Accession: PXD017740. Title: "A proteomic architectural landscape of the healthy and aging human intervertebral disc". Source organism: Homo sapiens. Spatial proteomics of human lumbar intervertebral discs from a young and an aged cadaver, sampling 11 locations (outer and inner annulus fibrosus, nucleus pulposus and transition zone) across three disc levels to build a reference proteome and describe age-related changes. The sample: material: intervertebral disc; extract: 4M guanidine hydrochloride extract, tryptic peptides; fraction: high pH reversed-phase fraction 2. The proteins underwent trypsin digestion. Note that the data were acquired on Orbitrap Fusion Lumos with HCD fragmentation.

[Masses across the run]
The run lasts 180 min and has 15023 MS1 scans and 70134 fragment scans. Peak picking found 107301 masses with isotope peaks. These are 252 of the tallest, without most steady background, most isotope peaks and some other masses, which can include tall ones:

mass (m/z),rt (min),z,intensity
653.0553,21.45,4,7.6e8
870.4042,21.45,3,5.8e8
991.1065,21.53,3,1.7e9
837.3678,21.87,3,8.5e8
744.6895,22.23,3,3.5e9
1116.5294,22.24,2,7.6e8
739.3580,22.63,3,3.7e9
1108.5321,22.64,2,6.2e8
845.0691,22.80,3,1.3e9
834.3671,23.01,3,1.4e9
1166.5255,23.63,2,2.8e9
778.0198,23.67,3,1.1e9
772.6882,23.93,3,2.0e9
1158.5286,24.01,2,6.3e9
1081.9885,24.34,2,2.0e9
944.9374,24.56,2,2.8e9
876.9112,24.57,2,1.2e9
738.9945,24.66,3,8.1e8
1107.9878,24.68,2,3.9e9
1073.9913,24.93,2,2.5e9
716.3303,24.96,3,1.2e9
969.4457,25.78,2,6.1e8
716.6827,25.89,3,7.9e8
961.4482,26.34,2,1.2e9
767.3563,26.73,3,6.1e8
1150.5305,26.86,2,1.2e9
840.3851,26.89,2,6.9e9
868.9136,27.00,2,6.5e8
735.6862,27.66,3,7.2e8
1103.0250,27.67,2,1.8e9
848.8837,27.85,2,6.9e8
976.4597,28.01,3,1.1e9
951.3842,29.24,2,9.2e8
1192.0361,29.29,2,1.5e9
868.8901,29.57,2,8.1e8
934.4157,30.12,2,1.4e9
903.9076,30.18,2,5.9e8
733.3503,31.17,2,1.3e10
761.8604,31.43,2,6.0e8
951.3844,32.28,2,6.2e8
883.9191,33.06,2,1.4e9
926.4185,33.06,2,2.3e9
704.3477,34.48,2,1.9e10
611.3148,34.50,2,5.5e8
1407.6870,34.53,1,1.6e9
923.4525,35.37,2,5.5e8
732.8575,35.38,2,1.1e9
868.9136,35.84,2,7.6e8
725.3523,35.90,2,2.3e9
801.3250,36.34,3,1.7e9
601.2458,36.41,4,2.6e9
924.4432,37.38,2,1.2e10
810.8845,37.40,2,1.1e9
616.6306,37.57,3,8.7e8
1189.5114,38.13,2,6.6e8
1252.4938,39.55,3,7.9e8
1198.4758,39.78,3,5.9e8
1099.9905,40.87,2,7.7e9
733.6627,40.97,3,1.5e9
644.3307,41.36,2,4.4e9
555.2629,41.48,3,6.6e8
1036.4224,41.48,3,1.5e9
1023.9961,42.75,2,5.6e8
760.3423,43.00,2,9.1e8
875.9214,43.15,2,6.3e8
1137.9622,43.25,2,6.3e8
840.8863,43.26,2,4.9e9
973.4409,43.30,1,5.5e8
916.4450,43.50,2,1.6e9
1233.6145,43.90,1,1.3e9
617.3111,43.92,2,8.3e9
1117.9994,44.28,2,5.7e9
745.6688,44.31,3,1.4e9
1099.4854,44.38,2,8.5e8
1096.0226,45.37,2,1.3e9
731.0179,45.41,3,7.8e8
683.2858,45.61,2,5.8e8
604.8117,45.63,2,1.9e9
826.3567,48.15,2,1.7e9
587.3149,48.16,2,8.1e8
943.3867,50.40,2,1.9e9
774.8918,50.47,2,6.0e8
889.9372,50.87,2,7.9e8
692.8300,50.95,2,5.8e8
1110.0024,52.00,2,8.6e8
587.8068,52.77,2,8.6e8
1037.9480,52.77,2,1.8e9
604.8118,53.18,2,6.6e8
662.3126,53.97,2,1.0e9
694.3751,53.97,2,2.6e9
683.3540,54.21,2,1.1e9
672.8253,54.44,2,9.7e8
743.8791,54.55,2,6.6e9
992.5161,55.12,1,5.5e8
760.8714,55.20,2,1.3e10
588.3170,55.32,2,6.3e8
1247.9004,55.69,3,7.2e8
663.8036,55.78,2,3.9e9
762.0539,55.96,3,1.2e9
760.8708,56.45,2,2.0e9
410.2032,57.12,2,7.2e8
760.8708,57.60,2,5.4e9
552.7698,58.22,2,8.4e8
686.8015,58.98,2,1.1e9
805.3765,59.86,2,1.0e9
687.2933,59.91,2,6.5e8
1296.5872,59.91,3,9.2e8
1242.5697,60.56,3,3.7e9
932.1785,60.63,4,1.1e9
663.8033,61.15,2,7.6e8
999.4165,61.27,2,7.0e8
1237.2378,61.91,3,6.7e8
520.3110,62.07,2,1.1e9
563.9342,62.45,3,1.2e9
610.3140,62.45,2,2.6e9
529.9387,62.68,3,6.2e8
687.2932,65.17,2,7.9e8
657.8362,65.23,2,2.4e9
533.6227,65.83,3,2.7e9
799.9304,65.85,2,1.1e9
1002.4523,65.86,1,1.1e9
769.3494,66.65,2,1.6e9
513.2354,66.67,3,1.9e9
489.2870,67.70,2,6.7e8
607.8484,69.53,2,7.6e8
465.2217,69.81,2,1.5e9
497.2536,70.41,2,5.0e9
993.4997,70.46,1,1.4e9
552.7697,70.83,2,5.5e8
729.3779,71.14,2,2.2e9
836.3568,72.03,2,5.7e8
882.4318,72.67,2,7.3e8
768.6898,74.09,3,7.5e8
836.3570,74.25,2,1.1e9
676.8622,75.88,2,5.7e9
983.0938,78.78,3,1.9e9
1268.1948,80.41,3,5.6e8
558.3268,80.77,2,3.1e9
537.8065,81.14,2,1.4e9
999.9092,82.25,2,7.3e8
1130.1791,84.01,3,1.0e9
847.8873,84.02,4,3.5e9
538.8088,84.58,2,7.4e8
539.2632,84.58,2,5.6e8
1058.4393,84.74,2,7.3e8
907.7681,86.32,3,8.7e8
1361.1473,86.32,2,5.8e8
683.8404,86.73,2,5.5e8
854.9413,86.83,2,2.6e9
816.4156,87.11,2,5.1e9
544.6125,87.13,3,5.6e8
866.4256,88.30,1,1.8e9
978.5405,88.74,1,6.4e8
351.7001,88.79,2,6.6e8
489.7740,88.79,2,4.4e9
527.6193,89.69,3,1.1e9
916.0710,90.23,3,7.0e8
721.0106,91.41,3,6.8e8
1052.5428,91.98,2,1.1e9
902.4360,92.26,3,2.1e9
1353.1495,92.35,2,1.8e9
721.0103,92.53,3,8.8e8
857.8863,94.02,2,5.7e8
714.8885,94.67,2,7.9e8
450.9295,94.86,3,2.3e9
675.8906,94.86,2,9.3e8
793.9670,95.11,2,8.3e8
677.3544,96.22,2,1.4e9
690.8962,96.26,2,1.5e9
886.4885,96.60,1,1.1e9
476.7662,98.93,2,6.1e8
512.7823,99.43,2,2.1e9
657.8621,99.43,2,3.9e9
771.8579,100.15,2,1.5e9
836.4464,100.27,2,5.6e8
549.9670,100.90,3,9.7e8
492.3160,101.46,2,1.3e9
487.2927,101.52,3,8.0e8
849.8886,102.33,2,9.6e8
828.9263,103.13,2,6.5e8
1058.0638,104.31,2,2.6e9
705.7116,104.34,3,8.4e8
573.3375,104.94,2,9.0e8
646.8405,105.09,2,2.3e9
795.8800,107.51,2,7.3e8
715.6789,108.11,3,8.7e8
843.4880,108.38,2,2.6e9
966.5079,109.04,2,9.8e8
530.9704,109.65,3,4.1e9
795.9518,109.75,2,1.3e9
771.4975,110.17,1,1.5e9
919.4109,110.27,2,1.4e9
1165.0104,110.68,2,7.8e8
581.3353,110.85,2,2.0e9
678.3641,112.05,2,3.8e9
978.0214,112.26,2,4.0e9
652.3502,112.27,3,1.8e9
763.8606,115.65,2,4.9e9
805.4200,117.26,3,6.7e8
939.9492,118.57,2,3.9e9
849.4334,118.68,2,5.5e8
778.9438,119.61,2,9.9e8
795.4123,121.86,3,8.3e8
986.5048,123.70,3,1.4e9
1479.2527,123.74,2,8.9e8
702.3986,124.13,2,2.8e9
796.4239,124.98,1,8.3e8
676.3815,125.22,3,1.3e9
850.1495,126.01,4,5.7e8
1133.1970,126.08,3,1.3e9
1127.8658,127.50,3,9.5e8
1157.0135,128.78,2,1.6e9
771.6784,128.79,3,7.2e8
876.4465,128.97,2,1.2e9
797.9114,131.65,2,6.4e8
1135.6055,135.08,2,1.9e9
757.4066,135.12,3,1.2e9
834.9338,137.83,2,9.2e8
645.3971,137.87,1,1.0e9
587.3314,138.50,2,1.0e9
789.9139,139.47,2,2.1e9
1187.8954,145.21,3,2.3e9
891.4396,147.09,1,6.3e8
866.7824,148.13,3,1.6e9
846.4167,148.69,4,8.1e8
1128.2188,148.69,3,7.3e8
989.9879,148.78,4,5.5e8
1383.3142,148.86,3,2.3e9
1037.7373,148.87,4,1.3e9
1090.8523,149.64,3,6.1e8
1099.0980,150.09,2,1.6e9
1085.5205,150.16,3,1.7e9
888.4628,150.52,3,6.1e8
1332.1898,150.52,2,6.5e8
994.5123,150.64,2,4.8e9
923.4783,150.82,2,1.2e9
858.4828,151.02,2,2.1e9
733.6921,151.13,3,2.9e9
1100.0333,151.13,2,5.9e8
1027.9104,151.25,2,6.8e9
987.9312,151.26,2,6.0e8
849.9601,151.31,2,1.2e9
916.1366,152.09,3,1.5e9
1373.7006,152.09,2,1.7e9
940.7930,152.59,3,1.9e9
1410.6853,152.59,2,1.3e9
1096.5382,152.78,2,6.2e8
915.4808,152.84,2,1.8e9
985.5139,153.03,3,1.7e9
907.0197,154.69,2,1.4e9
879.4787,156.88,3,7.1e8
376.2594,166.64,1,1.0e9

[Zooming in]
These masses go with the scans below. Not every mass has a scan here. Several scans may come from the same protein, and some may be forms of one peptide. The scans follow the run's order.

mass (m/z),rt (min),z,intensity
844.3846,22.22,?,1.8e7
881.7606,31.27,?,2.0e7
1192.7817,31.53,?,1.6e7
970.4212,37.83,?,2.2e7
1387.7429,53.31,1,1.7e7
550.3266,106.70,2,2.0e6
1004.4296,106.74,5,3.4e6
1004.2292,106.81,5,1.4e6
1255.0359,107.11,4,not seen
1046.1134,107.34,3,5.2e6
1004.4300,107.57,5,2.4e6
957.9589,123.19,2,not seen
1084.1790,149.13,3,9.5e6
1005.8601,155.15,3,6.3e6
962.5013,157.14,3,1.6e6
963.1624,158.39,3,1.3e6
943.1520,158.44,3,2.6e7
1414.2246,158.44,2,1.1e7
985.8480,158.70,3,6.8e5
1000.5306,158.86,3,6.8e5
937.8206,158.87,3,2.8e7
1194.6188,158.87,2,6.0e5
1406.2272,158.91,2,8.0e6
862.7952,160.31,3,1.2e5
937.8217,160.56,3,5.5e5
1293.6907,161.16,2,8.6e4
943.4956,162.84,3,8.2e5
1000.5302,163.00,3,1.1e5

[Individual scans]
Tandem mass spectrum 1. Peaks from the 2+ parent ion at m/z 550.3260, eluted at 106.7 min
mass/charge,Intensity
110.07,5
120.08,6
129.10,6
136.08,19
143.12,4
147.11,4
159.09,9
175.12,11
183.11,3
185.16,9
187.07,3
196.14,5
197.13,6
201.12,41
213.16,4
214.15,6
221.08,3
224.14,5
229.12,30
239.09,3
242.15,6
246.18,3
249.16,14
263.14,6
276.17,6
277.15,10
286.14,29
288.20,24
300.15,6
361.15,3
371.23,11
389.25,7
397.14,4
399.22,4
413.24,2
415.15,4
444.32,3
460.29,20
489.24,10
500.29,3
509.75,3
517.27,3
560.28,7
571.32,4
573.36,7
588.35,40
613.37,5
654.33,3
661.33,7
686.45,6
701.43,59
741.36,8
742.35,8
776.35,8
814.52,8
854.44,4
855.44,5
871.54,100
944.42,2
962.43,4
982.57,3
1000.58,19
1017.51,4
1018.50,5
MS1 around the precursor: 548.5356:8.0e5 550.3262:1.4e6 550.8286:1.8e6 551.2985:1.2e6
Assigned peaks:
| m/z | ion |
|---|---|
| 175.12 | y1 +R |
| 276.17 | y2 +T |
| 389.25 | y3 +L |
| 460.29 | y4 +A |
| 588.35 | y5 +Q |
| 701.43 | y6 +L |
| 814.52 | y7 +L |
| 871.54 | y8 +G |
| 1000.58 | y9 +E |
| 229.12 | b2 +VE |
| 286.14 | b3 +G |
| 399.22 | b4 +L |
| 571.32 | y5-NH3 |
| 982.57 | y9-H2O |
| 201.12 | a2 |
| 371.23 | a4 |
| 187.07 | internal EG |
| 214.15 | internal LQ-CO |
| 242.15 | internal LQ |
| 300.15 | internal EGL |
| 413.24 | internal EGLL |
Candidate sequences:
1. VEGLLQALTR	secure

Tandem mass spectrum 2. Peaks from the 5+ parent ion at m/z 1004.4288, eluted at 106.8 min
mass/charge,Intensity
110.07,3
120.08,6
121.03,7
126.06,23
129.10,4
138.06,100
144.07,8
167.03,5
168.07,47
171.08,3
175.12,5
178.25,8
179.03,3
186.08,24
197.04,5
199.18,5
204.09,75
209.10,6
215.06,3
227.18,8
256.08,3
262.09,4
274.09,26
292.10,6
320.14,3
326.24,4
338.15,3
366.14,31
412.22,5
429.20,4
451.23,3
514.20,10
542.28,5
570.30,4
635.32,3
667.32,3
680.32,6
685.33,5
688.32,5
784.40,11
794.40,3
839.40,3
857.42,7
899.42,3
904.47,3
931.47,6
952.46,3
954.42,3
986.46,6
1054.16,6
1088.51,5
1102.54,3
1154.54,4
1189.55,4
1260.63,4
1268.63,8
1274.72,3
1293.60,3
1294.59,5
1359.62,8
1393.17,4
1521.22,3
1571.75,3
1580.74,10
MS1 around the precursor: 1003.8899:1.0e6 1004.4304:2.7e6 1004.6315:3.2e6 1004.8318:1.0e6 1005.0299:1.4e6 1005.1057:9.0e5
Assigned peaks:
| m/z | ion |
|---|---|
| 175.12 | y1 +R |
| 688.32 | y6 |
| 954.42 | y8 +HE |
| 1154.54 | y10 +SL |
| 209.10 | b2 +HA |
| 338.15 | b3 +E |
| 451.23 | b4 +L |
| 685.33 | b6 +SF |
| 784.40 | b7 +V |
| 931.47 | b8 +F |
| 1260.63 | b11 +LTD |
| 320.14 | b3-H2O |
| 667.32 | b6-H2O |
| 138.06 | HexNAc fragment oxonium |
| 144.07 | HexNAc fragment oxonium |
| 168.07 | HexNAc-2H2O oxonium |
| 186.08 | HexNAc-H2O oxonium |
| 204.09 | HexNAc oxonium |
| 366.14 | HexHexNAc oxonium |
| 986.46 | Y0 3+ |
| 1054.16 | Y1 3+ |
| 1580.74 | Y1 2+ |
| 110.07 | H immonium |
| 120.08 | F immonium |
Candidate sequences:
1. HAELSFVFLTDGVTGNDSLHESAHSMR plus an N-glycan near 2061 Da; its composition is open	probable

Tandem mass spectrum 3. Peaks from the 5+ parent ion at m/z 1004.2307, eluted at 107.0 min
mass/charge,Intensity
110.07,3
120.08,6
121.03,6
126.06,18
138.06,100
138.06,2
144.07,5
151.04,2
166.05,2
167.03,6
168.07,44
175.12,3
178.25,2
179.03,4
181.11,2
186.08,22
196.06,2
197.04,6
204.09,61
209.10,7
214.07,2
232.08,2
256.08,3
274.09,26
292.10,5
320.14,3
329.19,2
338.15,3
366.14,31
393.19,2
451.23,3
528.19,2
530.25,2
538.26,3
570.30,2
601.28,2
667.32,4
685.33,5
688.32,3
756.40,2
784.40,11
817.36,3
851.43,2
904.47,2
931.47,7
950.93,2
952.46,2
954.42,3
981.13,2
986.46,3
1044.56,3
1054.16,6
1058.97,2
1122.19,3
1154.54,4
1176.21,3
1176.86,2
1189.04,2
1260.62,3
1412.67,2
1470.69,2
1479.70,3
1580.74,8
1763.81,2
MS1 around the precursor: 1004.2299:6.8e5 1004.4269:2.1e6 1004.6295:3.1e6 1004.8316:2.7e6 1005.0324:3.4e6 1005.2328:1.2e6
Assigned peaks:
| m/z | ion |
|---|---|
| 175.12 | y1 +R |
| 393.19 | y3 +SM |
| 530.25 | y4 +H |
| 688.32 | y6 +SA |
| 817.36 | y7 +E |
| 954.42 | y8 +H |
| 1154.54 | y10 +SL |
| 209.10 | b2 +HA |
| 338.15 | b3 +E |
| 451.23 | b4 +L |
| 538.26 | b5 +S |
| 685.33 | b6 +F |
| 784.40 | b7 +V |
| 931.47 | b8 +F |
| 1260.62 | b11 +LTD |
| 320.14 | b3-H2O |
| 667.32 | b6-H2O |
| 181.11 | a2 |
| 756.40 | a7 |
| 138.06 | HexNAc fragment oxonium |
| 144.07 | HexNAc fragment oxonium |
| 168.07 | HexNAc-2H2O oxonium |
| 186.08 | HexNAc-H2O oxonium |
| 204.09 | HexNAc oxonium |
| 274.09 | NeuAc-H2O oxonium |
| 292.10 | NeuAc oxonium |
| 366.14 | HexHexNAc oxonium |
| 528.19 | Hex2HexNAc oxonium |
| 986.46 | Y0 3+ |
| 1054.16 | Y1 3+ |
| 1580.74 | Y1 2+ |
| 110.07 | H immonium |
| 120.08 | F immonium |
Candidate sequences:
1. HAELSFVFLTDGVTGNDSLHESAHSMR carrying about 2060 Da of N-glycan of unsettled composition	probable

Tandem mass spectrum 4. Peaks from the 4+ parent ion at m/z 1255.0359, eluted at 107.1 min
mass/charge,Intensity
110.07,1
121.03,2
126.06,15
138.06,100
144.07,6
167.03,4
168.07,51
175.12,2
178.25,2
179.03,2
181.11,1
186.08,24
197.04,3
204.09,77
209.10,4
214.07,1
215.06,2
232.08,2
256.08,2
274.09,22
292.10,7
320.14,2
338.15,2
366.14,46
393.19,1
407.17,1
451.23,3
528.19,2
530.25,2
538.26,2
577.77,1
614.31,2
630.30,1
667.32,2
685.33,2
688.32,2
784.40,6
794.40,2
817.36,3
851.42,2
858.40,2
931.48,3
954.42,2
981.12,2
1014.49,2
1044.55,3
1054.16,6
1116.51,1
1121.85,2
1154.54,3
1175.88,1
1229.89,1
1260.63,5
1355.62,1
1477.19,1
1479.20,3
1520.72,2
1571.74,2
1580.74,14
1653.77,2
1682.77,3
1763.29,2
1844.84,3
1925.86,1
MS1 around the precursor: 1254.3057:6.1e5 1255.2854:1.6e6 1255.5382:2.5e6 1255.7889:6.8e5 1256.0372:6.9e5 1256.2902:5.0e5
Assigned peaks:
| m/z | ion |
|---|---|
| 175.12 | y1 +R |
| 393.19 | y3 +SM |
| 530.25 | y4 +H |
| 688.32 | y6 +SA |
| 817.36 | y7 +E |
| 954.42 | y8 +H |
| 1154.54 | y10 +SL |
| 577.77 | y10 2+ |
| 209.10 | b2 +HA |
| 338.15 | b3 +E |
| 451.23 | b4 +L |
| 538.26 | b5 +S |
| 685.33 | b6 +F |
| 784.40 | b7 +V |
| 1044.55 | b9 +FL |
| 1260.63 | b11 +TD |
| 320.14 | b3-H2O |
| 667.32 | b6-H2O |
| 181.11 | a2 |
| 138.06 | HexNAc fragment oxonium |
| 144.07 | HexNAc fragment oxonium |
| 168.07 | HexNAc-2H2O oxonium |
| 186.08 | HexNAc-H2O oxonium |
| 204.09 | HexNAc oxonium |
| 274.09 | NeuAc-H2O oxonium |
| 292.10 | NeuAc oxonium |
| 366.14 | HexHexNAc oxonium |
| 528.19 | Hex2HexNAc oxonium |
| 1054.16 | Y1 3+ |
| 1121.85 | Y2 3+ |
| 1175.88 | Y3 3+ |
| 1229.89 | Y4 3+ |
| 1479.20 | Y0 2+ |
| 1580.74 | Y1 2+ |
| 1653.77 | Y1+Fuc 2+ |
| 1763.29 | Y3 2+ |
| 110.07 | H immonium |
Candidate sequences:
1. HAELSFVFLTDGVTGN[Glycan:HexNAc4Hex5Fuc1NeuAc1]DSLHESAHSMR	probable

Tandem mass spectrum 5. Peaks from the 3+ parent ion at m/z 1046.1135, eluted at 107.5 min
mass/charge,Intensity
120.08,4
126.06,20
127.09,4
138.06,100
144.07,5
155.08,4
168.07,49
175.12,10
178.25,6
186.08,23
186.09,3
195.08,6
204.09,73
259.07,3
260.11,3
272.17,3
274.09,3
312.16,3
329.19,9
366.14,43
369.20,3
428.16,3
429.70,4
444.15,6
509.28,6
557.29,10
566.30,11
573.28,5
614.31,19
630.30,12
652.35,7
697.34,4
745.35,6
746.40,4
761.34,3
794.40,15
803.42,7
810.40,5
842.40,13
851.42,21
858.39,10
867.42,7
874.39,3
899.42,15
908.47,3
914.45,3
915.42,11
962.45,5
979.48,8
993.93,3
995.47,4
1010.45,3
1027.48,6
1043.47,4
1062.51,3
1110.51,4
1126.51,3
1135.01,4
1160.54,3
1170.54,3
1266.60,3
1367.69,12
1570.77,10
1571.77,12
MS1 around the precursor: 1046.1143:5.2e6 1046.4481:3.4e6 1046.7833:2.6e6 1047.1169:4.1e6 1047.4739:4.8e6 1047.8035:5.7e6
Assigned peaks: no assignments
Candidate sequences: unknown

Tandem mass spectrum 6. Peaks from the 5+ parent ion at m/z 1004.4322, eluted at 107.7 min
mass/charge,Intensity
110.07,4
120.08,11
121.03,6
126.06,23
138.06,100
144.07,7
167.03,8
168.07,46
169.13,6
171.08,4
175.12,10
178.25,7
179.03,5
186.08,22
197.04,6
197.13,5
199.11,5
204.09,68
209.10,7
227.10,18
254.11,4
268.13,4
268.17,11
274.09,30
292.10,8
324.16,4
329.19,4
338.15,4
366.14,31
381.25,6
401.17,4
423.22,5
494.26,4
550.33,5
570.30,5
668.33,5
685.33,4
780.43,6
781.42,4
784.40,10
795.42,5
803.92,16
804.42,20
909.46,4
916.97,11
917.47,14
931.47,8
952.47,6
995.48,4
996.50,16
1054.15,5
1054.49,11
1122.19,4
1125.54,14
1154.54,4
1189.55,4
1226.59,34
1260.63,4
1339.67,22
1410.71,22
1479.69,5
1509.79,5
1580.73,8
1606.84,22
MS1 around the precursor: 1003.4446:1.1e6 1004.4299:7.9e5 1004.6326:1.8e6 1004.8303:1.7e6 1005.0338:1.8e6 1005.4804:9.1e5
Assigned peaks: no assignments
Candidate sequences: none found

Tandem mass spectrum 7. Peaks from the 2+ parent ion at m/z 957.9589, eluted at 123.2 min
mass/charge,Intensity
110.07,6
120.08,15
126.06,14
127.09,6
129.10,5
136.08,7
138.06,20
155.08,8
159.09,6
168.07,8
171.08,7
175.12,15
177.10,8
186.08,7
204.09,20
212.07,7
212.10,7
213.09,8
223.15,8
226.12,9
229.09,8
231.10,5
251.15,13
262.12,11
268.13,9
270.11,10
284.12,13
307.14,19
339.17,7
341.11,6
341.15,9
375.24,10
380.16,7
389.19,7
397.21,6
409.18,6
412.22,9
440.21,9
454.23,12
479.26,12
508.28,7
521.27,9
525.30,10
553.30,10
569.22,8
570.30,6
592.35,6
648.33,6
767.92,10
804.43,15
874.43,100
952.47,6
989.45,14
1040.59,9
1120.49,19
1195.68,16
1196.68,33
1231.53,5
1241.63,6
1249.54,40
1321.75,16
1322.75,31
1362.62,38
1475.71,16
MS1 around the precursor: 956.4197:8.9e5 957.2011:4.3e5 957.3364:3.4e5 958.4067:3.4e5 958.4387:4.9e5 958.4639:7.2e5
Assigned peaks:
| m/z | ion |
|---|---|
| 175.12 | y1 +R |
| 375.24 | y3 +LS |
| 648.33 | y6 +ASD |
| 874.43 | y8 +PE |
| 989.45 | y9 +D |
| 1120.49 | y10 +M |
| 1249.54 | y11 +E |
| 1362.62 | y12 +I |
| 1475.71 | y13 +L |
| 440.21 | b5 |
| 553.30 | b6 +L |
| 1231.53 | y11-H2O |
| 129.10 | a2 |
| 412.22 | a5 |
| 525.30 | a6 |
| 270.11 | internal GPD |
| 284.12 | internal PDA |
| 341.15 | internal GPDA |
| 397.21 | internal PDAL |
Candidate sequences:
1. VGPDALIEMDPEASDLSR	secure

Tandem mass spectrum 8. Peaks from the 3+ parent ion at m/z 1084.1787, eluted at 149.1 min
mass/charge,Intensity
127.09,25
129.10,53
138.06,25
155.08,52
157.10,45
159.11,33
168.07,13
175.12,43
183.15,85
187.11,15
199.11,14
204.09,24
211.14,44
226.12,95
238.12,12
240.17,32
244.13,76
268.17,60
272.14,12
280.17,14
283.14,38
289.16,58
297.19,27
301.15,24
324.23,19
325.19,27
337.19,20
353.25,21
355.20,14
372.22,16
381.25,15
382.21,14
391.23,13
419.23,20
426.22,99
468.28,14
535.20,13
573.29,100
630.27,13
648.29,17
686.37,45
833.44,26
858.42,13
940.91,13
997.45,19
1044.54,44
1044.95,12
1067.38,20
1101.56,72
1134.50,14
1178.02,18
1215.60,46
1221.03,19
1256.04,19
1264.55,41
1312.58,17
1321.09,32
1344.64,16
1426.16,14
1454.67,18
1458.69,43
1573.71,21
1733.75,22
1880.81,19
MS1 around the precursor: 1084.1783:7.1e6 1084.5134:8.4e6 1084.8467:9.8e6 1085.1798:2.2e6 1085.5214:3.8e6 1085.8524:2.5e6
Assigned peaks:
| m/z | ion |
|---|---|
| 175.12 | y1 +R |
| 289.16 | y2 +N |
| 426.22 | y3 +H |
| 573.29 | y4 +F |
| 686.37 | y5 +L |
| 833.44 | y6 +F |
| 1044.54 | y8 +PN |
| 1101.56 | y9 +G |
| 1215.60 | y10 +N |
| 1344.64 | y11 +E |
| 1458.69 | y12 +N |
| 1573.71 | y13 +D |
| 1733.75 | y14 +C[Carbamidomethyl] |
| 1880.81 | y15 +F |
| 940.91 | y15 2+ |
| 997.45 | y16 2+ +I |
| 1221.03 | y21 2+ |
| 1264.55 | y22 2+ +S |
| 1321.09 | y23 2+ +L |
| 1426.16 | y25 2+ +PI |
| 1454.67 | y26 2+ +G |
| 157.10 | b2 +GV |
| 244.13 | b3 +S |
| 272.14 | y2-NH3 |
| 1256.04 | y22-NH3 2+ |
| 1312.58 | y23-NH3 2+ |
| 226.12 | b3-H2O |
| 325.19 | b4-H2O |
| 382.21 | b5-H2O |
| 129.10 | a2 |
| 127.09 | internal GP-CO |
| 155.08 | internal GP |
| 159.11 | internal VS-CO |
| 183.15 | internal PI-CO |
| 187.11 | internal VS |
| 211.14 | internal PI |
| 268.17 | internal GPI |
| 324.23 | internal PIL |
| 381.25 | internal GPIL |
Candidate sequences:
1. GVSVGPILSSSASDIFC[Carbamidomethyl]DNENGPNFLFHNR	secure

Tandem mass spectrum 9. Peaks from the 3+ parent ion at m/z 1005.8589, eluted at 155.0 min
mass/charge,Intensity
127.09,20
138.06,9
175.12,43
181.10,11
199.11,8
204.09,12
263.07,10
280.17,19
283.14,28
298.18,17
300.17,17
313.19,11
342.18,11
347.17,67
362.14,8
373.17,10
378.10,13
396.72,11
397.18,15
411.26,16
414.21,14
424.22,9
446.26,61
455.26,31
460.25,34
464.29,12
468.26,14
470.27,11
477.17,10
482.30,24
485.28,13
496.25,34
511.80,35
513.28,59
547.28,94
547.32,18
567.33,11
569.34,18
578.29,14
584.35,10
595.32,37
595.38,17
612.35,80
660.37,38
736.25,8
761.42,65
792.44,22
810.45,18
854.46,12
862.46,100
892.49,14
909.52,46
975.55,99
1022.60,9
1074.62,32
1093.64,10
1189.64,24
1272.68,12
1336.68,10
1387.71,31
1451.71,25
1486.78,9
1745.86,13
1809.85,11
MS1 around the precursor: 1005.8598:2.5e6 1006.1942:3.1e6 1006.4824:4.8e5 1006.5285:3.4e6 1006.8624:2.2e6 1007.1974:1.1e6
Assigned peaks:
| m/z | ion |
|---|---|
| 175.12 | y1 +R |
| 347.17 | y3 +GD |
| 460.25 | y4 +L |
| 547.28 | y5 +S |
| 660.37 | y6 +L |
| 761.42 | y7 +T |
| 862.46 | y8 +T |
| 975.55 | y9 +L |
| 1074.62 | y10 +V |
| 1189.64 | y11 +D |
| 595.32 | y11 2+ |
| 1336.68 | y12 +M[Oxidation] |
| 1451.71 | y13 +D |
| 1809.85 | y17 |
| 300.17 | b2 +[Carbamyl]-KQ |
| 414.21 | b3 +N |
| 513.28 | b4 +V |
| 612.35 | b5 +V |
| 810.45 | b7 +PT |
| 909.52 | b8 +V |
| 455.26 | b8 2+ |
| 1022.60 | b9 +L |
| 511.80 | b9 2+ |
| 1093.64 | b10 +A |
| 547.32 | b10 2+ |
| 1272.68 | y12-CH4SO |
| 1387.71 | y13-CH4SO |
| 1486.78 | y14-CH4SO |
| 1745.86 | y17-CH4SO |
| 283.14 | b2-NH3 |
| 397.18 | b3-NH3 |
| 496.25 | b4-NH3 |
| 792.44 | b7-H2O |
| 396.72 | b7-H2O 2+ |
| 892.49 | b8-NH3 |
| 446.26 | b8-H2O 2+ |
| 485.28 | a4 |
| 584.35 | a5 |
| 181.10 | internal PT-H2O |
| 199.11 | internal PT |
| 263.07 | internal DM[Oxidation] |
| 280.17 | internal VPT-H2O |
| 298.18 | internal VPT |
| 313.19 | internal NVV |
| 342.18 | internal QNV |
| 362.14 | internal VDM[Oxidation] |
| 373.17 | internal LGSD |
| 378.10 | internal DM[Oxidation]D |
| 411.26 | internal PTVL |
| 477.17 | internal DVDM[Oxidation] |
| 482.30 | internal PTVLA |
| 595.38 | internal PTVLAL |
Candidate sequences:
1. [Carbamyl]-KQNVVPTVLALGSDVDM[Oxidation]DVLTTLSLGDR	favoured
2. K[Carbamyl]QNVVPTVLALGSDVDM[Oxidation]DVLTTLSLGDR	outside chance
Localization is not certain.

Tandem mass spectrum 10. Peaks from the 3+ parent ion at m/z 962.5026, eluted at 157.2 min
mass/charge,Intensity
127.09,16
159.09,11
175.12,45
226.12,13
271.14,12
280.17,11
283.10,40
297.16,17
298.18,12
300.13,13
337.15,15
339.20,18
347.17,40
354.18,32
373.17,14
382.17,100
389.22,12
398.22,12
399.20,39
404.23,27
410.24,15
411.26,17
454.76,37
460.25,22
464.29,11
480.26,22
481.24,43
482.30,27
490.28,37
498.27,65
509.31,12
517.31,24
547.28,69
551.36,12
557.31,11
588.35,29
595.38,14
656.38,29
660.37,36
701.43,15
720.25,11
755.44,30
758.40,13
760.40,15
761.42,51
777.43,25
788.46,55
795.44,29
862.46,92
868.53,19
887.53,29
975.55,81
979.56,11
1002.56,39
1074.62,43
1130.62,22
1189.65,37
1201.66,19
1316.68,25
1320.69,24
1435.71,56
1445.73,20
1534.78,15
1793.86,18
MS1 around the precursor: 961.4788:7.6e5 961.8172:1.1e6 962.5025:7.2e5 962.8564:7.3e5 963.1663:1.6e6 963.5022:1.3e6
Assigned peaks:
| m/z | ion |
|---|---|
| 175.12 | y1 +R |
| 347.17 | y3 +GD |
| 460.25 | y4 +L |
| 547.28 | y5 +S |
| 660.37 | y6 +L |
| 761.42 | y7 +T |
| 862.46 | y8 +T |
| 975.55 | y9 +L |
| 1074.62 | y10 +V |
| 1189.65 | y11 +D |
| 1320.69 | y12 +M |
| 1435.71 | y13 +D |
| 1534.78 | y14 +V |
| 1793.86 | y17 +GSD |
| 300.13 | b2 +[Carbamidomethyl]-QN |
| 399.20 | b3 +V |
| 498.27 | b4 +V |
| 795.44 | b7 +PTV |
| 979.56 | b9 +LA |
| 283.10 | b2-NH3 |
| 382.17 | b3-NH3 |
| 480.26 | b4-H2O |
| 481.24 | b4-NH3 |
| 777.43 | b7-H2O |
| 280.17 | internal VPT-H2O |
| 298.18 | internal VPT |
| 373.17 | internal LGSD |
| 410.24 | internal NVVP |
| 411.26 | internal PTVL |
| 482.30 | internal PTVLA |
| 595.38 | internal PTVLAL |
Candidate sequences:
1. [Carbamidomethyl]-QNVVPTVLALGSDVDMDVLTTLSLGDR	outside chance

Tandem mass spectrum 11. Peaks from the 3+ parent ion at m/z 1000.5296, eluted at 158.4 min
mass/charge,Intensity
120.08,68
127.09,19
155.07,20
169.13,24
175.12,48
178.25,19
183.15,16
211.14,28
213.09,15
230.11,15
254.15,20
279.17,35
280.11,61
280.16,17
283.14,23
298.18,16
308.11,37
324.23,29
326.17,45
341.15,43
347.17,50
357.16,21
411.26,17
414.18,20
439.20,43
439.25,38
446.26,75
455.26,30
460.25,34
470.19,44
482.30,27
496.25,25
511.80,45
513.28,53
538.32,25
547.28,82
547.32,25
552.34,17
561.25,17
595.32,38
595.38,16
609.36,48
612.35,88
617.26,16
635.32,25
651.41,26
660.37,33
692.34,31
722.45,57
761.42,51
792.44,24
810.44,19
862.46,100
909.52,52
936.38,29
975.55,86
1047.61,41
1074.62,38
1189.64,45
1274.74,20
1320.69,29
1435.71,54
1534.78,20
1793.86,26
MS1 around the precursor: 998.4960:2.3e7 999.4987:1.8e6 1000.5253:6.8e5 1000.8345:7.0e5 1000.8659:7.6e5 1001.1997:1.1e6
Assigned peaks:
| m/z | ion |
|---|---|
| 175.12 | y1 +R |
| 347.17 | y3 +GD |
| 460.25 | y4 +L |
| 547.28 | y5 +S |
| 660.37 | y6 +L |
| 761.42 | y7 +T |
| 862.46 | y8 +T |
| 975.55 | y9 +L |
| 1074.62 | y10 +V |
| 1189.64 | y11 +D |
| 595.32 | y11 2+ |
| 1320.69 | y12 +M |
| 1435.71 | y13 +D |
| 1534.78 | y14 +V |
| 1793.86 | y17 +GSD |
| 513.28 | b4 |
| 612.35 | b5 +V |
| 810.44 | b7 +PT |
| 909.52 | b8 +V |
| 455.26 | b8 2+ |
| 511.80 | b9 2+ +L |
| 547.32 | b10 2+ +A |
| 283.14 | b2-NH3 |
| 496.25 | b4-NH3 |
| 792.44 | b7-H2O |
| 446.26 | b8-H2O 2+ |
| 280.16 | internal VPT-H2O |
| 298.18 | internal VPT |
| 411.26 | internal PTVL |
| 482.30 | internal PTVLA |
| 595.38 | internal PTVLAL |
Candidate sequences:
1. [Carbamyl]-KQNVVPTVLALGSDVDMDVLTTLSLGDR	probable

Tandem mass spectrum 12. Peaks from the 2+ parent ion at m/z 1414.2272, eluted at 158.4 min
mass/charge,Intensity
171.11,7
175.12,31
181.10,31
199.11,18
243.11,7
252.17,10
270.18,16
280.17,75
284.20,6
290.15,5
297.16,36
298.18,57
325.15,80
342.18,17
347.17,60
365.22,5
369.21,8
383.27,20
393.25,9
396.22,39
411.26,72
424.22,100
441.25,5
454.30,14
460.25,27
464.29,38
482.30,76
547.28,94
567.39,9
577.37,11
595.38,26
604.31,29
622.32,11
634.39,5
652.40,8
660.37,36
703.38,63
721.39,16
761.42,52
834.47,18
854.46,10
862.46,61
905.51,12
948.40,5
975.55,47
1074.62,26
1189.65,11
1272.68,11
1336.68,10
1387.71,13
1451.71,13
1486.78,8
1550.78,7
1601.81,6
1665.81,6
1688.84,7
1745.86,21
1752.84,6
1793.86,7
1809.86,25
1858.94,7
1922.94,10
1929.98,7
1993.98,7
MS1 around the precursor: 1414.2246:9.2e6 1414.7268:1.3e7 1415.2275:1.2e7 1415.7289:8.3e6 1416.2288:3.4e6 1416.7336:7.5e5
Compared with scan 11, this peptide measures about 172.13 Da lighter. Shared peaks include that scan's y4, y5, y6, y7, y8, y9, y10 and y11.
Assigned peaks:
| m/z | ion |
|---|---|
| 175.12 | y1 +R |
| 290.15 | y2 +D |
| 347.17 | y3 +G |
| 460.25 | y4 +L |
| 547.28 | y5 +S |
| 660.37 | y6 +L |
| 761.42 | y7 +T |
| 862.46 | y8 +T |
| 975.55 | y9 +L |
| 1074.62 | y10 +V |
| 1189.65 | y11 +D |
| 1336.68 | y12 +M[Oxidation] |
| 1451.71 | y13 +D |
| 1550.78 | y14 +V |
| 1665.81 | y15 +D |
| 1752.84 | y16 +S |
| 1809.86 | y17 +G |
| 1922.94 | y18 +L |
| 1993.98 | y19 +A |
| 325.15 | b3 +[Gln->pyro-Glu]-QNV |
| 424.22 | b4 +V |
| 622.32 | b6 +PT |
| 721.39 | b7 +V |
| 834.47 | b8 +L |
| 905.51 | b9 +A |
| 1272.68 | y12-CH4SO |
| 1387.71 | y13-CH4SO |
| 1486.78 | y14-CH4SO |
| 1601.81 | y15-CH4SO |
| 1688.84 | y16-CH4SO |
| 1745.86 | y17-CH4SO |
| 1858.94 | y18-CH4SO |
| 1929.98 | y19-CH4SO |
| 604.31 | b6-H2O |
| 703.38 | b7-H2O |
| 297.16 | a3 |
| 396.22 | a4 |
| 171.11 | internal LG |
| 181.10 | internal PT-H2O |
| 199.11 | internal PT |
| 280.17 | internal VPT-H2O |
| 284.20 | internal VLA |
| 298.18 | internal VPT |
| 411.26 | internal PTVL |
| 482.30 | internal PTVLA |
| 595.38 | internal PTVLAL |
Candidate sequences:
1. [Gln->pyro-Glu]-QNVVPTVLALGSDVDM[Oxidation]DVLTTLSLGDR	secure

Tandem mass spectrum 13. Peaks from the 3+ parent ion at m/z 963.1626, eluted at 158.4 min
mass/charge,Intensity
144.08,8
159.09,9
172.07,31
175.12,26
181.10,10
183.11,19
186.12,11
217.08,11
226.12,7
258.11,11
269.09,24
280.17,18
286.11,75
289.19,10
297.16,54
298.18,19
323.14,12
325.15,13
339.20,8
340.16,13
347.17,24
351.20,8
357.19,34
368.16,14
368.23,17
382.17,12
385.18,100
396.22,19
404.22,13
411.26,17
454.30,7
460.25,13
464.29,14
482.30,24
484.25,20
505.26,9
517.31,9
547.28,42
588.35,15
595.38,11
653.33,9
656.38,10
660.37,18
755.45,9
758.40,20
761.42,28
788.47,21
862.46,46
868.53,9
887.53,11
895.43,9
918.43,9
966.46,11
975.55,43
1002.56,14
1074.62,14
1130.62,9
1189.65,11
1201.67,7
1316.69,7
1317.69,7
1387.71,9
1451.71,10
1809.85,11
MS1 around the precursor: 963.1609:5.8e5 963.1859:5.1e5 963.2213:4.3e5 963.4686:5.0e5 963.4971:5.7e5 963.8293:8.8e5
Against scan 12, the neutral mass is about 60.03 Da heavier. Recurring here: that scan's y6, y7, y8, y9, y10, y11, y13 and y17. Shifted by that mass: that scan's b3 to 385.18, b4 to 484.25.
Assigned peaks:
| m/z | ion |
|---|---|
| 175.12 | y1 +R |
| 347.17 | y3 +GD |
| 460.25 | y4 +L |
| 547.28 | y5 +S |
| 660.37 | y6 +L |
| 761.42 | y7 +T |
| 862.46 | y8 +T |
| 975.55 | y9 +L |
| 1074.62 | y10 +V |
| 1189.65 | y11 +D |
| 1451.71 | y13 +DM[Oxidation] |
| 1809.85 | y17 |
| 172.07 | b1 +[Carbamyl]-Q |
| 286.11 | b2 +N |
| 385.18 | b3 +V |
| 484.25 | b4 +V |
| 1387.71 | y13-CH4SO |
| 269.09 | b2-NH3 |
| 368.16 | b3-NH3 |
| 144.08 | a1 |
| 357.19 | a3 |
| 280.17 | internal VPT-H2O |
| 298.18 | internal VPT |
| 411.26 | internal PTVL |
| 482.30 | internal PTVLA |
| 595.38 | internal PTVLAL |
Candidate sequences:
1. [Carbamyl]-QNVVPTVLALGSDVDM[Oxidation]DVLTTLSLGDR	probable

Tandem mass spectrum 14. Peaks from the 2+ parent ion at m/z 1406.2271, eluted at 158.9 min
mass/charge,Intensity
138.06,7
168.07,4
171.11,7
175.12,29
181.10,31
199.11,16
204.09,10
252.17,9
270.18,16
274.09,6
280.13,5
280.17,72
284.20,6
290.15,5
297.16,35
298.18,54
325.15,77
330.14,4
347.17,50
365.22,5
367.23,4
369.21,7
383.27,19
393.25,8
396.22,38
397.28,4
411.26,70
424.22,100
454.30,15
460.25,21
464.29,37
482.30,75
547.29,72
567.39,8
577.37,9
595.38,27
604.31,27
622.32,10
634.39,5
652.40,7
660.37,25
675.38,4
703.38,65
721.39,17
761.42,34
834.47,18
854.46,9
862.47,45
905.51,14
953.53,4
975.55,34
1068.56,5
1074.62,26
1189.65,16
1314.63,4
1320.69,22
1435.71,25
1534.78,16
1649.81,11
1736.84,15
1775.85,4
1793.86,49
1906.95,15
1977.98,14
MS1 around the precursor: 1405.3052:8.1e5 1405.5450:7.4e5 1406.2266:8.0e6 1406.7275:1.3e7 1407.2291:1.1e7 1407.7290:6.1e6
Compared with scan 12, this peptide measures about 16.00 Da lighter. Recurring here: that scan's y4, y5, y6, y7, y8, y9, y10 and y11. Shifted by that mass: that scan's y12 to 1320.69, y13 to 1435.71, y14 to 1534.78, y15 to 1649.81, y16 to 1736.84.
Assigned peaks:
| m/z | ion |
|---|---|
| 175.12 | y1 +R |
| 290.15 | y2 +D |
| 347.17 | y3 +G |
| 460.25 | y4 +L |
| 547.29 | y5 +S |
| 660.37 | y6 +L |
| 761.42 | y7 +T |
| 862.47 | y8 +T |
| 975.55 | y9 +L |
| 1074.62 | y10 +V |
| 1189.65 | y11 +D |
| 1320.69 | y12 +M |
| 1435.71 | y13 +D |
| 1534.78 | y14 +V |
| 1649.81 | y15 +D |
| 1736.84 | y16 +S |
| 1793.86 | y17 +G |
| 1906.95 | y18 +L |
| 1977.98 | y19 +A |
| 325.15 | b3 +[Gln->pyro-Glu]-QNV |
| 424.22 | b4 +V |
| 622.32 | b6 +PT |
| 721.39 | b7 +V |
| 834.47 | b8 +L |
| 905.51 | b9 +A |
| 330.14 | y3-NH3 |
| 1775.85 | y17-H2O |
| 604.31 | b6-H2O |
| 703.38 | b7-H2O |
| 297.16 | a3 |
| 396.22 | a4 |
| 171.11 | internal LG |
| 181.10 | internal PT-H2O |
| 199.11 | internal PT |
| 280.17 | internal VPT-H2O |
| 284.20 | internal VLA |
| 298.18 | internal VPT |
| 397.28 | internal VLAL |
| 411.26 | internal PTVL |
| 482.30 | internal PTVLA |
| 595.38 | internal PTVLAL |
Candidate sequences:
1. [Gln->pyro-Glu]-QNVVPTVLALGSDVDMDVLTTLSLGDR	secure

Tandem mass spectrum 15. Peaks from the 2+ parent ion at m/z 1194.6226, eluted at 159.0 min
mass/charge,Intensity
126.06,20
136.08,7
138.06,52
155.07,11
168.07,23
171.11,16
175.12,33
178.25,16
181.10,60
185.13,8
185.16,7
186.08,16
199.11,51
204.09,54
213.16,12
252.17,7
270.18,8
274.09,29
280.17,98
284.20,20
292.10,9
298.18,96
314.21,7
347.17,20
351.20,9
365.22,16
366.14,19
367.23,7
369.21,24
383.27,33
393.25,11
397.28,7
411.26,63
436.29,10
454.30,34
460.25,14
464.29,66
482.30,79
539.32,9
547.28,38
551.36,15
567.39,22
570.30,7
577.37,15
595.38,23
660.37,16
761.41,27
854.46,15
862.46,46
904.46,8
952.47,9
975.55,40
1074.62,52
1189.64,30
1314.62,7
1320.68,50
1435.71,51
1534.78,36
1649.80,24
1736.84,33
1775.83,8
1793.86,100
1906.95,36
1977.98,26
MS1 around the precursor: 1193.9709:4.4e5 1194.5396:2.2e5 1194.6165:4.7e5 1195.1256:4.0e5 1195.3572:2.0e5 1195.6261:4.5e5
Compared with scan 14, this peptide measures about 423.21 Da lighter. Recurring here: scan 14's y12, y13, y14, y15, y16, y17, y18 and y19. Moved by the same mass: that scan's b6 to 199.11 (b2 here), b7 to 298.18 (b3 here), b8 to 411.26 (b4 here), b9 to 482.30 (b5 here).
Assigned peaks:
| m/z | ion |
|---|---|
| 175.12 | y1 +R |
| 347.17 | y3 +GD |
| 460.25 | y4 +L |
| 547.28 | y5 +S |
| 660.37 | y6 +L |
| 761.41 | y7 +T |
| 862.46 | y8 +T |
| 975.55 | y9 +L |
| 1074.62 | y10 +V |
| 1189.64 | y11 +D |
| 1320.68 | y12 +M |
| 1435.71 | y13 +D |
| 1534.78 | y14 +V |
| 1649.80 | y15 +D |
| 1736.84 | y16 +S |
| 1793.86 | y17 +G |
| 1906.95 | y18 +L |
| 1977.98 | y19 +A |
| 199.11 | b2 +PT |
| 298.18 | b3 +V |
| 411.26 | b4 +L |
| 482.30 | b5 +A |
| 595.38 | b6 +L |
| 854.46 | b9 +GSD |
| 1314.62 | b13 |
| 1775.83 | y17-H2O |
| 181.10 | b2-H2O |
| 280.17 | b3-H2O |
| 393.25 | b4-H2O |
| 464.29 | b5-H2O |
| 577.37 | b6-H2O |
| 171.11 | a2 |
| 270.18 | a3 |
| 383.27 | a4 |
| 454.30 | a5 |
| 567.39 | a6 |
| 185.13 | internal LA |
| 185.16 | internal VL-CO |
| 213.16 | internal VL |
| 284.20 | internal VLA |
| 314.21 | internal TVL |
| 397.28 | internal VLAL |
Candidate sequences:
1. PTVLALGSDVDMDVLTTLSLGDR	secure

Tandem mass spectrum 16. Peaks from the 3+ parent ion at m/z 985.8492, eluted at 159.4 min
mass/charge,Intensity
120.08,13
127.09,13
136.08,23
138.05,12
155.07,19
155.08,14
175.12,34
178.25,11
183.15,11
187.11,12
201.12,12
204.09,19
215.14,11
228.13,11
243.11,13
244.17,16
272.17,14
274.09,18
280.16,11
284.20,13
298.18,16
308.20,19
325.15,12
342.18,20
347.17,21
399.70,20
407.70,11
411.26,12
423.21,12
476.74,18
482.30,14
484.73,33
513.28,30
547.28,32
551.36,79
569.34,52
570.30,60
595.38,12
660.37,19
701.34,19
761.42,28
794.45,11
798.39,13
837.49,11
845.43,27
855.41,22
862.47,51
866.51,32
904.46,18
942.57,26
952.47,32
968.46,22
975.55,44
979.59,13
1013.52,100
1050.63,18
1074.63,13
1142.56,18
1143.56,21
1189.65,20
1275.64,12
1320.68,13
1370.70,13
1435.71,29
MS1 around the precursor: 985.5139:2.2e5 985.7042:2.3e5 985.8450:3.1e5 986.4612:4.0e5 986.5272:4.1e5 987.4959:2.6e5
Assigned peaks: no assignments
Candidate sequences: unknown

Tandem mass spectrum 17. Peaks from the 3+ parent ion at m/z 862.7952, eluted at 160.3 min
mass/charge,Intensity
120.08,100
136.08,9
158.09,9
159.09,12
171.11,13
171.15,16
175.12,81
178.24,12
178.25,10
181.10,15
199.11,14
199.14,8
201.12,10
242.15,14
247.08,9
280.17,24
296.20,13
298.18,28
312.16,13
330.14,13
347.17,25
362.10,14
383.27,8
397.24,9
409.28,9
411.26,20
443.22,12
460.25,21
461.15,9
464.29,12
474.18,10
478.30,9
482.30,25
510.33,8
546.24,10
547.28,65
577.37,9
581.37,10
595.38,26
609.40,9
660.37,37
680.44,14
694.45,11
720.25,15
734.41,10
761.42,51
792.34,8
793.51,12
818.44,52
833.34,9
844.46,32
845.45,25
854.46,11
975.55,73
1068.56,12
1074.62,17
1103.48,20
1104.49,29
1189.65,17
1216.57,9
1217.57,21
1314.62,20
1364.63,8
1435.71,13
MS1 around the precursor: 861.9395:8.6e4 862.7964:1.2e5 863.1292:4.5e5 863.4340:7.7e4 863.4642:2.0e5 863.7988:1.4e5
Compared with scan 15, the neutral mass is about 198.13 Da heavier. The peaks in common include that scan's y4, y5, y6, y7, y9, y10, y11 and y13. Shifted by that mass: that scan's b2 to 397.24 (b4 here), b4 to 609.40 (b6 here), b5 to 680.44 (b7 here), b6 to 793.51 (b8 here).
Assigned peaks:
| m/z | ion |
|---|---|
| 175.12 | y1 +R |
| 347.17 | y3 +GD |
| 460.25 | y4 +L |
| 547.28 | y5 +S |
| 660.37 | y6 +L |
| 761.42 | y7 +T |
| 975.55 | y9 +LT |
| 1074.62 | y10 +V |
| 1189.65 | y11 +D |
| 1435.71 | y13 +DM |
| 199.14 | b2 +VV |
| 296.20 | b3 +P |
| 397.24 | b4 +T |
| 609.40 | b6 +VL |
| 680.44 | b7 +A |
| 793.51 | b8 +L |
| 158.09 | y1-NH3 |
| 330.14 | y3-NH3 |
| 443.22 | y4-NH3 |
| 844.46 | y8-H2O |
| 478.30 | b5-H2O |
| 171.15 | a2 |
| 171.11 | internal LG |
| 181.10 | internal PT-H2O |
| 199.11 | internal PT |
| 201.12 | internal TV |
| 242.15 | internal ALG |
| 247.08 | internal DM |
| 280.17 | internal VPT-H2O |
| 298.18 | internal VPT |
| 362.10 | internal DMD |
| 411.26 | internal PTVL |
| 482.30 | internal PTVLA |
| 595.38 | internal PTVLAL |
Candidate sequences:
1. VVPTVLALGSDVDMDVLTTLSLGDR	secure

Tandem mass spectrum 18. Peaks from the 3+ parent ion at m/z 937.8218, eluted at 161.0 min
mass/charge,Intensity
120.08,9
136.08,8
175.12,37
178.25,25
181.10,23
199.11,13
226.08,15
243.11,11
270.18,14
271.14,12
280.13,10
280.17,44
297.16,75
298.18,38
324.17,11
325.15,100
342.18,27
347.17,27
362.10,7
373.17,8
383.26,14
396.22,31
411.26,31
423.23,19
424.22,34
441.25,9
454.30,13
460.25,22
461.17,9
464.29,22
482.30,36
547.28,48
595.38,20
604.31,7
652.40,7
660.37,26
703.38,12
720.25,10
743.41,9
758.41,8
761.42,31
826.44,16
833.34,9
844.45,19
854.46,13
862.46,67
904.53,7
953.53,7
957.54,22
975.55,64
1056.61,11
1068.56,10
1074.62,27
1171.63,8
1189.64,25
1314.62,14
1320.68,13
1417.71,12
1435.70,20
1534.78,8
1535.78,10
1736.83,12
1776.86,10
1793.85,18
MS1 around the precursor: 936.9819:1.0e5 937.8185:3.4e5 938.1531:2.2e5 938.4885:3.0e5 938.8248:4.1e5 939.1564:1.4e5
Same neutral mass as scan 14, at another charge, but 2 min later. Shared peaks include that scan's y9, y10, y11, y12, y13, y14, y16 and y17.
Assigned peaks:
| m/z | ion |
|---|---|
| 175.12 | y1 +R |
| 347.17 | y3 +GD |
| 460.25 | y4 +L |
| 547.28 | y5 +S |
| 660.37 | y6 +L |
| 761.42 | y7 +T |
| 862.46 | y8 +T |
| 975.55 | y9 +L |
| 1074.62 | y10 +V |
| 1189.64 | y11 +D |
| 1320.68 | y12 +M |
| 1435.70 | y13 +D |
| 1534.78 | y14 +V |
| 1736.83 | y16 +SD |
| 1793.85 | y17 +G |
| 226.08 | b2 +[Gln->pyro-Glu]-QN |
| 325.15 | b3 +V |
| 424.22 | b4 +V |
| 743.41 | y7-H2O |
| 844.45 | y8-H2O |
| 957.54 | y9-H2O |
| 1056.61 | y10-H2O |
| 1171.63 | y11-H2O |
| 1417.71 | y13-H2O |
| 604.31 | b6-H2O |
| 703.38 | b7-H2O |
| 297.16 | a3 |
| 396.22 | a4 |
| 181.10 | internal PT-H2O |
| 199.11 | internal PT |
| 280.17 | internal VPT-H2O |
| 298.18 | internal VPT |
| 362.10 | internal DMD |
| 373.17 | internal LGSD |
| 411.26 | internal PTVL |
| 461.17 | internal DVDM |
| 482.30 | internal PTVLA |
| 595.38 | internal PTVLAL |
| 1535.78 | y14 13C |
Candidate sequences:
1. [Gln->pyro-Glu]-QNVVPTVLALGSDVDMDVLTTLSLGDR	secure

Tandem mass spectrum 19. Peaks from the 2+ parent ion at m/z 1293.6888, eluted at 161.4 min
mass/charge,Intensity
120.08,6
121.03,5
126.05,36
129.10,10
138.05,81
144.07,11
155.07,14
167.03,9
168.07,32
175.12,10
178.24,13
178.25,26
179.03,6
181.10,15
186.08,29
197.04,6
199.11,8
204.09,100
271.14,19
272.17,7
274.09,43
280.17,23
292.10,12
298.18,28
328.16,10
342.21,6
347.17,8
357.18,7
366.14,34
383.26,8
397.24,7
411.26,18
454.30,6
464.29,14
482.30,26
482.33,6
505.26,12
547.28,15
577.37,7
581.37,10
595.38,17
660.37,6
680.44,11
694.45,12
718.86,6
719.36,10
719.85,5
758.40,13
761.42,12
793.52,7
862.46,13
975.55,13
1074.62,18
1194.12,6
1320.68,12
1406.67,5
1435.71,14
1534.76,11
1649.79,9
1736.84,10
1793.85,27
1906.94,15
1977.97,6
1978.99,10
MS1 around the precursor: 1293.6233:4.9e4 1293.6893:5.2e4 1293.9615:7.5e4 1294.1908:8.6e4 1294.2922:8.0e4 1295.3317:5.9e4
The same neutral mass as scan 17, at another charge. Recurring here: that scan's y1, y3, y5, y6, y7, y9, y10 and y13.
Assigned peaks:
| m/z | ion |
|---|---|
| 175.12 | y1 +R |
| 347.17 | y3 +GD |
| 547.28 | y5 +SL |
| 660.37 | y6 +L |
| 761.42 | y7 +T |
| 862.46 | y8 +T |
| 975.55 | y9 +L |
| 1074.62 | y10 +V |
| 1320.68 | y12 +MD |
| 1435.71 | y13 +D |
| 1534.76 | y14 +V |
| 1649.79 | y15 +D |
| 1736.84 | y16 +S |
| 1793.85 | y17 +G |
| 1906.94 | y18 +L |
| 1977.97 | y19 +A |
| 397.24 | b4 |
| 680.44 | b7 +VLA |
| 793.52 | b8 +L |
| 280.17 | internal VPT-H2O |
| 298.18 | internal VPT |
| 411.26 | internal PTVL |
| 482.30 | internal PTVLA |
| 595.38 | internal PTVLAL |
| 1978.99 | y19 13C |
Candidate sequences:
1. VVPTVLALGSDVDMDVLTTLSLGDR	secure

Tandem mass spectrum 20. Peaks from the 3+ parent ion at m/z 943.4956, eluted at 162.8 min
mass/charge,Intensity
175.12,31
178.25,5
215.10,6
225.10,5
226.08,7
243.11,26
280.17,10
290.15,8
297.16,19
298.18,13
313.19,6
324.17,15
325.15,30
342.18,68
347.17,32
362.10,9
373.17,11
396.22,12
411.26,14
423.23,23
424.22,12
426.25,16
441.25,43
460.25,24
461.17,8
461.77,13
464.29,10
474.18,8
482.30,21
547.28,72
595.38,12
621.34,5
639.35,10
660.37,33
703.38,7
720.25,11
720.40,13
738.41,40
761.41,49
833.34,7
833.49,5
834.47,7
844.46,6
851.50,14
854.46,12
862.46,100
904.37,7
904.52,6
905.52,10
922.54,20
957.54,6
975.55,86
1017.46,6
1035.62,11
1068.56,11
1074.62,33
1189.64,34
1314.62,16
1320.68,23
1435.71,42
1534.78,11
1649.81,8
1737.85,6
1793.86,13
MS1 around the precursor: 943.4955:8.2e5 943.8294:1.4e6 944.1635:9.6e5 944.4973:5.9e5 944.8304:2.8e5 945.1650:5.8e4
Relative to scan 18, the neutral mass is about 17.02 Da heavier. Shared peaks include scan 18's y8, y9, y10, y11, y12, y13, y14 and y17. Shifted by that mass: scan 18's b2 to 243.11, b3 to 342.18, b4 to 441.25.
Assigned peaks:
| m/z | ion |
|---|---|
| 175.12 | y1 +R |
| 290.15 | y2 +D |
| 347.17 | y3 +G |
| 460.25 | y4 +L |
| 547.28 | y5 +S |
| 660.37 | y6 +L |
| 761.41 | y7 +T |
| 862.46 | y8 +T |
| 975.55 | y9 +L |
| 1074.62 | y10 +V |
| 1189.64 | y11 +D |
| 1320.68 | y12 +M |
| 1435.71 | y13 +D |
| 1534.78 | y14 +V |
| 1649.81 | y15 +D |
| 1793.86 | y17 +GS |
| 243.11 | b2 +QN |
| 342.18 | b3 +V |
| 441.25 | b4 +V |
| 639.35 | b6 +PT |
| 738.41 | b7 +V |
| 851.50 | b8 +L |
| 922.54 | b9 +A |
| 1035.62 | b10 +L |
| 844.46 | y8-H2O |
| 957.54 | y9-H2O |
| 225.10 | b2-H2O |
| 226.08 | b2-NH3 |
| 324.17 | b3-H2O |
| 325.15 | b3-NH3 |
| 423.23 | b4-H2O |
| 424.22 | b4-NH3 |
| 621.34 | b6-H2O |
| 720.40 | b7-H2O |
| 833.49 | b8-H2O |
| 834.47 | b8-NH3 |
| 904.52 | b9-H2O |
| 905.52 | b9-NH3 |
| 1737.85 | b17-NH3 |
| 215.10 | internal DV |
| 280.17 | internal VPT-H2O |
| 298.18 | internal VPT |
| 313.19 | internal NVV |
| 362.10 | internal DMD |
| 373.17 | internal LGSD |
| 411.26 | internal PTVL |
| 461.17 | internal DVDM |
| 482.30 | internal PTVLA |
| 595.38 | internal PTVLAL |
Candidate sequences:
1. QNVVPTVLALGSDVDMDVLTTLSLGDR	secure

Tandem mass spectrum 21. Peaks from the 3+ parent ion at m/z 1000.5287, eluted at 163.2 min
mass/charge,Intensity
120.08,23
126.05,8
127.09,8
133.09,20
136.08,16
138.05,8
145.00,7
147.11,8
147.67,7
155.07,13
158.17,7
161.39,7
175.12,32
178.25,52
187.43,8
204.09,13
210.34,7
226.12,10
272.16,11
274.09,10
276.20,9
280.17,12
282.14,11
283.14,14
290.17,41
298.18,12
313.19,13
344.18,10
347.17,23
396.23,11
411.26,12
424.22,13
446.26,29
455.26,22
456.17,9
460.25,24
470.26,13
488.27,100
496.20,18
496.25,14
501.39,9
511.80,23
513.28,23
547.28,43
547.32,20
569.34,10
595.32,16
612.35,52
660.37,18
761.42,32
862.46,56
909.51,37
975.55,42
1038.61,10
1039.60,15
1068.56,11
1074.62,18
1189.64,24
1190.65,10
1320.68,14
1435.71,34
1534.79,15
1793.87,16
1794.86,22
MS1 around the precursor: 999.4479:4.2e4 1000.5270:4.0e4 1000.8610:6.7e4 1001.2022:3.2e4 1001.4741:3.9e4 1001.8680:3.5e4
The same precursor as scan 11, but 5 min later. The peaks in common include scan 11's y9, y10, y11, y11 2+, y12, y13, y14 and y17.
Assigned peaks:
| m/z | ion |
|---|---|
| 175.12 | y1 +R |
| 347.17 | y3 +GD |
| 460.25 | y4 +L |
| 547.28 | y5 +S |
| 660.37 | y6 +L |
| 761.42 | y7 +T |
| 862.46 | y8 +T |
| 975.55 | y9 +L |
| 488.27 | y9 2+ |
| 1074.62 | y10 +V |
| 1189.64 | y11 +D |
| 595.32 | y11 2+ |
| 1320.68 | y12 +M |
| 1435.71 | y13 +D |
| 1534.79 | y14 +V |
| 1793.87 | y17 +GSD |
| 513.28 | b4 |
| 612.35 | b5 +V |
| 909.51 | b8 +PTV |
| 455.26 | b8 2+ |
| 511.80 | b9 2+ +L |
| 547.32 | b10 2+ +A |
| 283.14 | b2-NH3 |
| 496.25 | b4-NH3 |
| 446.26 | b8-H2O 2+ |
| 280.17 | internal VPT-H2O |
| 298.18 | internal VPT |
| 313.19 | internal NVV |
| 411.26 | internal PTVL |
Candidate sequences:
1. [Carbamyl]-KQNVVPTVLALGSDVDMDVLTTLSLGDR	uncertain
2. K[Carbamyl]QNVVPTVLALGSDVDMDVLTTLSLGDR	outside chance
Localization is not certain.

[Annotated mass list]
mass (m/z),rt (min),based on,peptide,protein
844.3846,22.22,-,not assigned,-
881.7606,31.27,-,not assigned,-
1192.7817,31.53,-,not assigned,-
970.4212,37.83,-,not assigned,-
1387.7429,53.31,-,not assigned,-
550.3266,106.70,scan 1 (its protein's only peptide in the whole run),VEGLLQALTR,MATN1 (rests on one peptide)
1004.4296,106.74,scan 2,"HAELSFVFLTDGVTGNDSLHESAHSMR with an N-glycan of about 2061 Da, composition not settled",COL6A2
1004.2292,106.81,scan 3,HAELSFVFLTDGVTGNDSLHESAHSMR plus an N-glycan near 2060 Da; its composition is open,COL6A2
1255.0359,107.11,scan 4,HAELSFVFLTDGVTGN[Glycan:HexNAc4Hex5Fuc1NeuAc1]DSLHESAHSMR,COL6A2
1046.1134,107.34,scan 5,not assigned,-
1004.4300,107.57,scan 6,not assigned,-
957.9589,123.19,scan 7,VGPDALIEMDPEASDLSR,CRTAC1
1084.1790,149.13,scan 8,GVSVGPILSSSASDIFC[Carbamidomethyl]DNENGPNFLFHNR,CRTAC1
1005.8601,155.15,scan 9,[Carbamyl]-KQNVVPTVLALGSDVDM[Oxidation]DVLTTLSLGDR (site uncertain),COL6A2
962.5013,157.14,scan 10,[Carbamidomethyl]-QNVVPTVLALGSDVDMDVLTTLSLGDR (only a guess),"COL6A2, if the peptide is right"
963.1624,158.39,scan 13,[Carbamyl]-QNVVPTVLALGSDVDM[Oxidation]DVLTTLSLGDR,COL6A2
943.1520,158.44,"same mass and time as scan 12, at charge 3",[Gln->pyro-Glu]-QNVVPTVLALGSDVDM[Oxidation]DVLTTLSLGDR,COL6A2
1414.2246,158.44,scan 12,[Gln->pyro-Glu]-QNVVPTVLALGSDVDM[Oxidation]DVLTTLSLGDR,COL6A2
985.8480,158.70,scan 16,not assigned,-
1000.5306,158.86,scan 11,[Carbamyl]-KQNVVPTVLALGSDVDMDVLTTLSLGDR,COL6A2
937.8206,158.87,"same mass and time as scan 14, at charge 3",[Gln->pyro-Glu]-QNVVPTVLALGSDVDMDVLTTLSLGDR,COL6A2
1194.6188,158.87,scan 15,PTVLALGSDVDMDVLTTLSLGDR,COL6A2
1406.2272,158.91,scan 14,[Gln->pyro-Glu]-QNVVPTVLALGSDVDMDVLTTLSLGDR,COL6A2
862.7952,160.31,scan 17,VVPTVLALGSDVDMDVLTTLSLGDR,COL6A2
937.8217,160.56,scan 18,[Gln->pyro-Glu]-QNVVPTVLALGSDVDMDVLTTLSLGDR,COL6A2
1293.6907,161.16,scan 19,VVPTVLALGSDVDMDVLTTLSLGDR,COL6A2
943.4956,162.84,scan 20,QNVVPTVLALGSDVDMDVLTTLSLGDR,COL6A2
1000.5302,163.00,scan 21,[Carbamyl]-KQNVVPTVLALGSDVDMDVLTTLSLGDR (site uncertain),COL6A2

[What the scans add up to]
- Scans 2, 3, 4, 9, 11, 12, 13, 14, 15, 17, 18, 19, 20 and 21: 5 peptides of Collagen alpha-2(VI) chain (COL6A2, P12110). These scans cover residues 939-993 of its 1019 residues. Scan 10 may belong here too.
- Scans 7 and 8: 2 peptides of Cartilage acidic protein 1 (CRTAC1, Q9NQ79). These scans cover residues 203-220 and 242-271 of its 661 residues.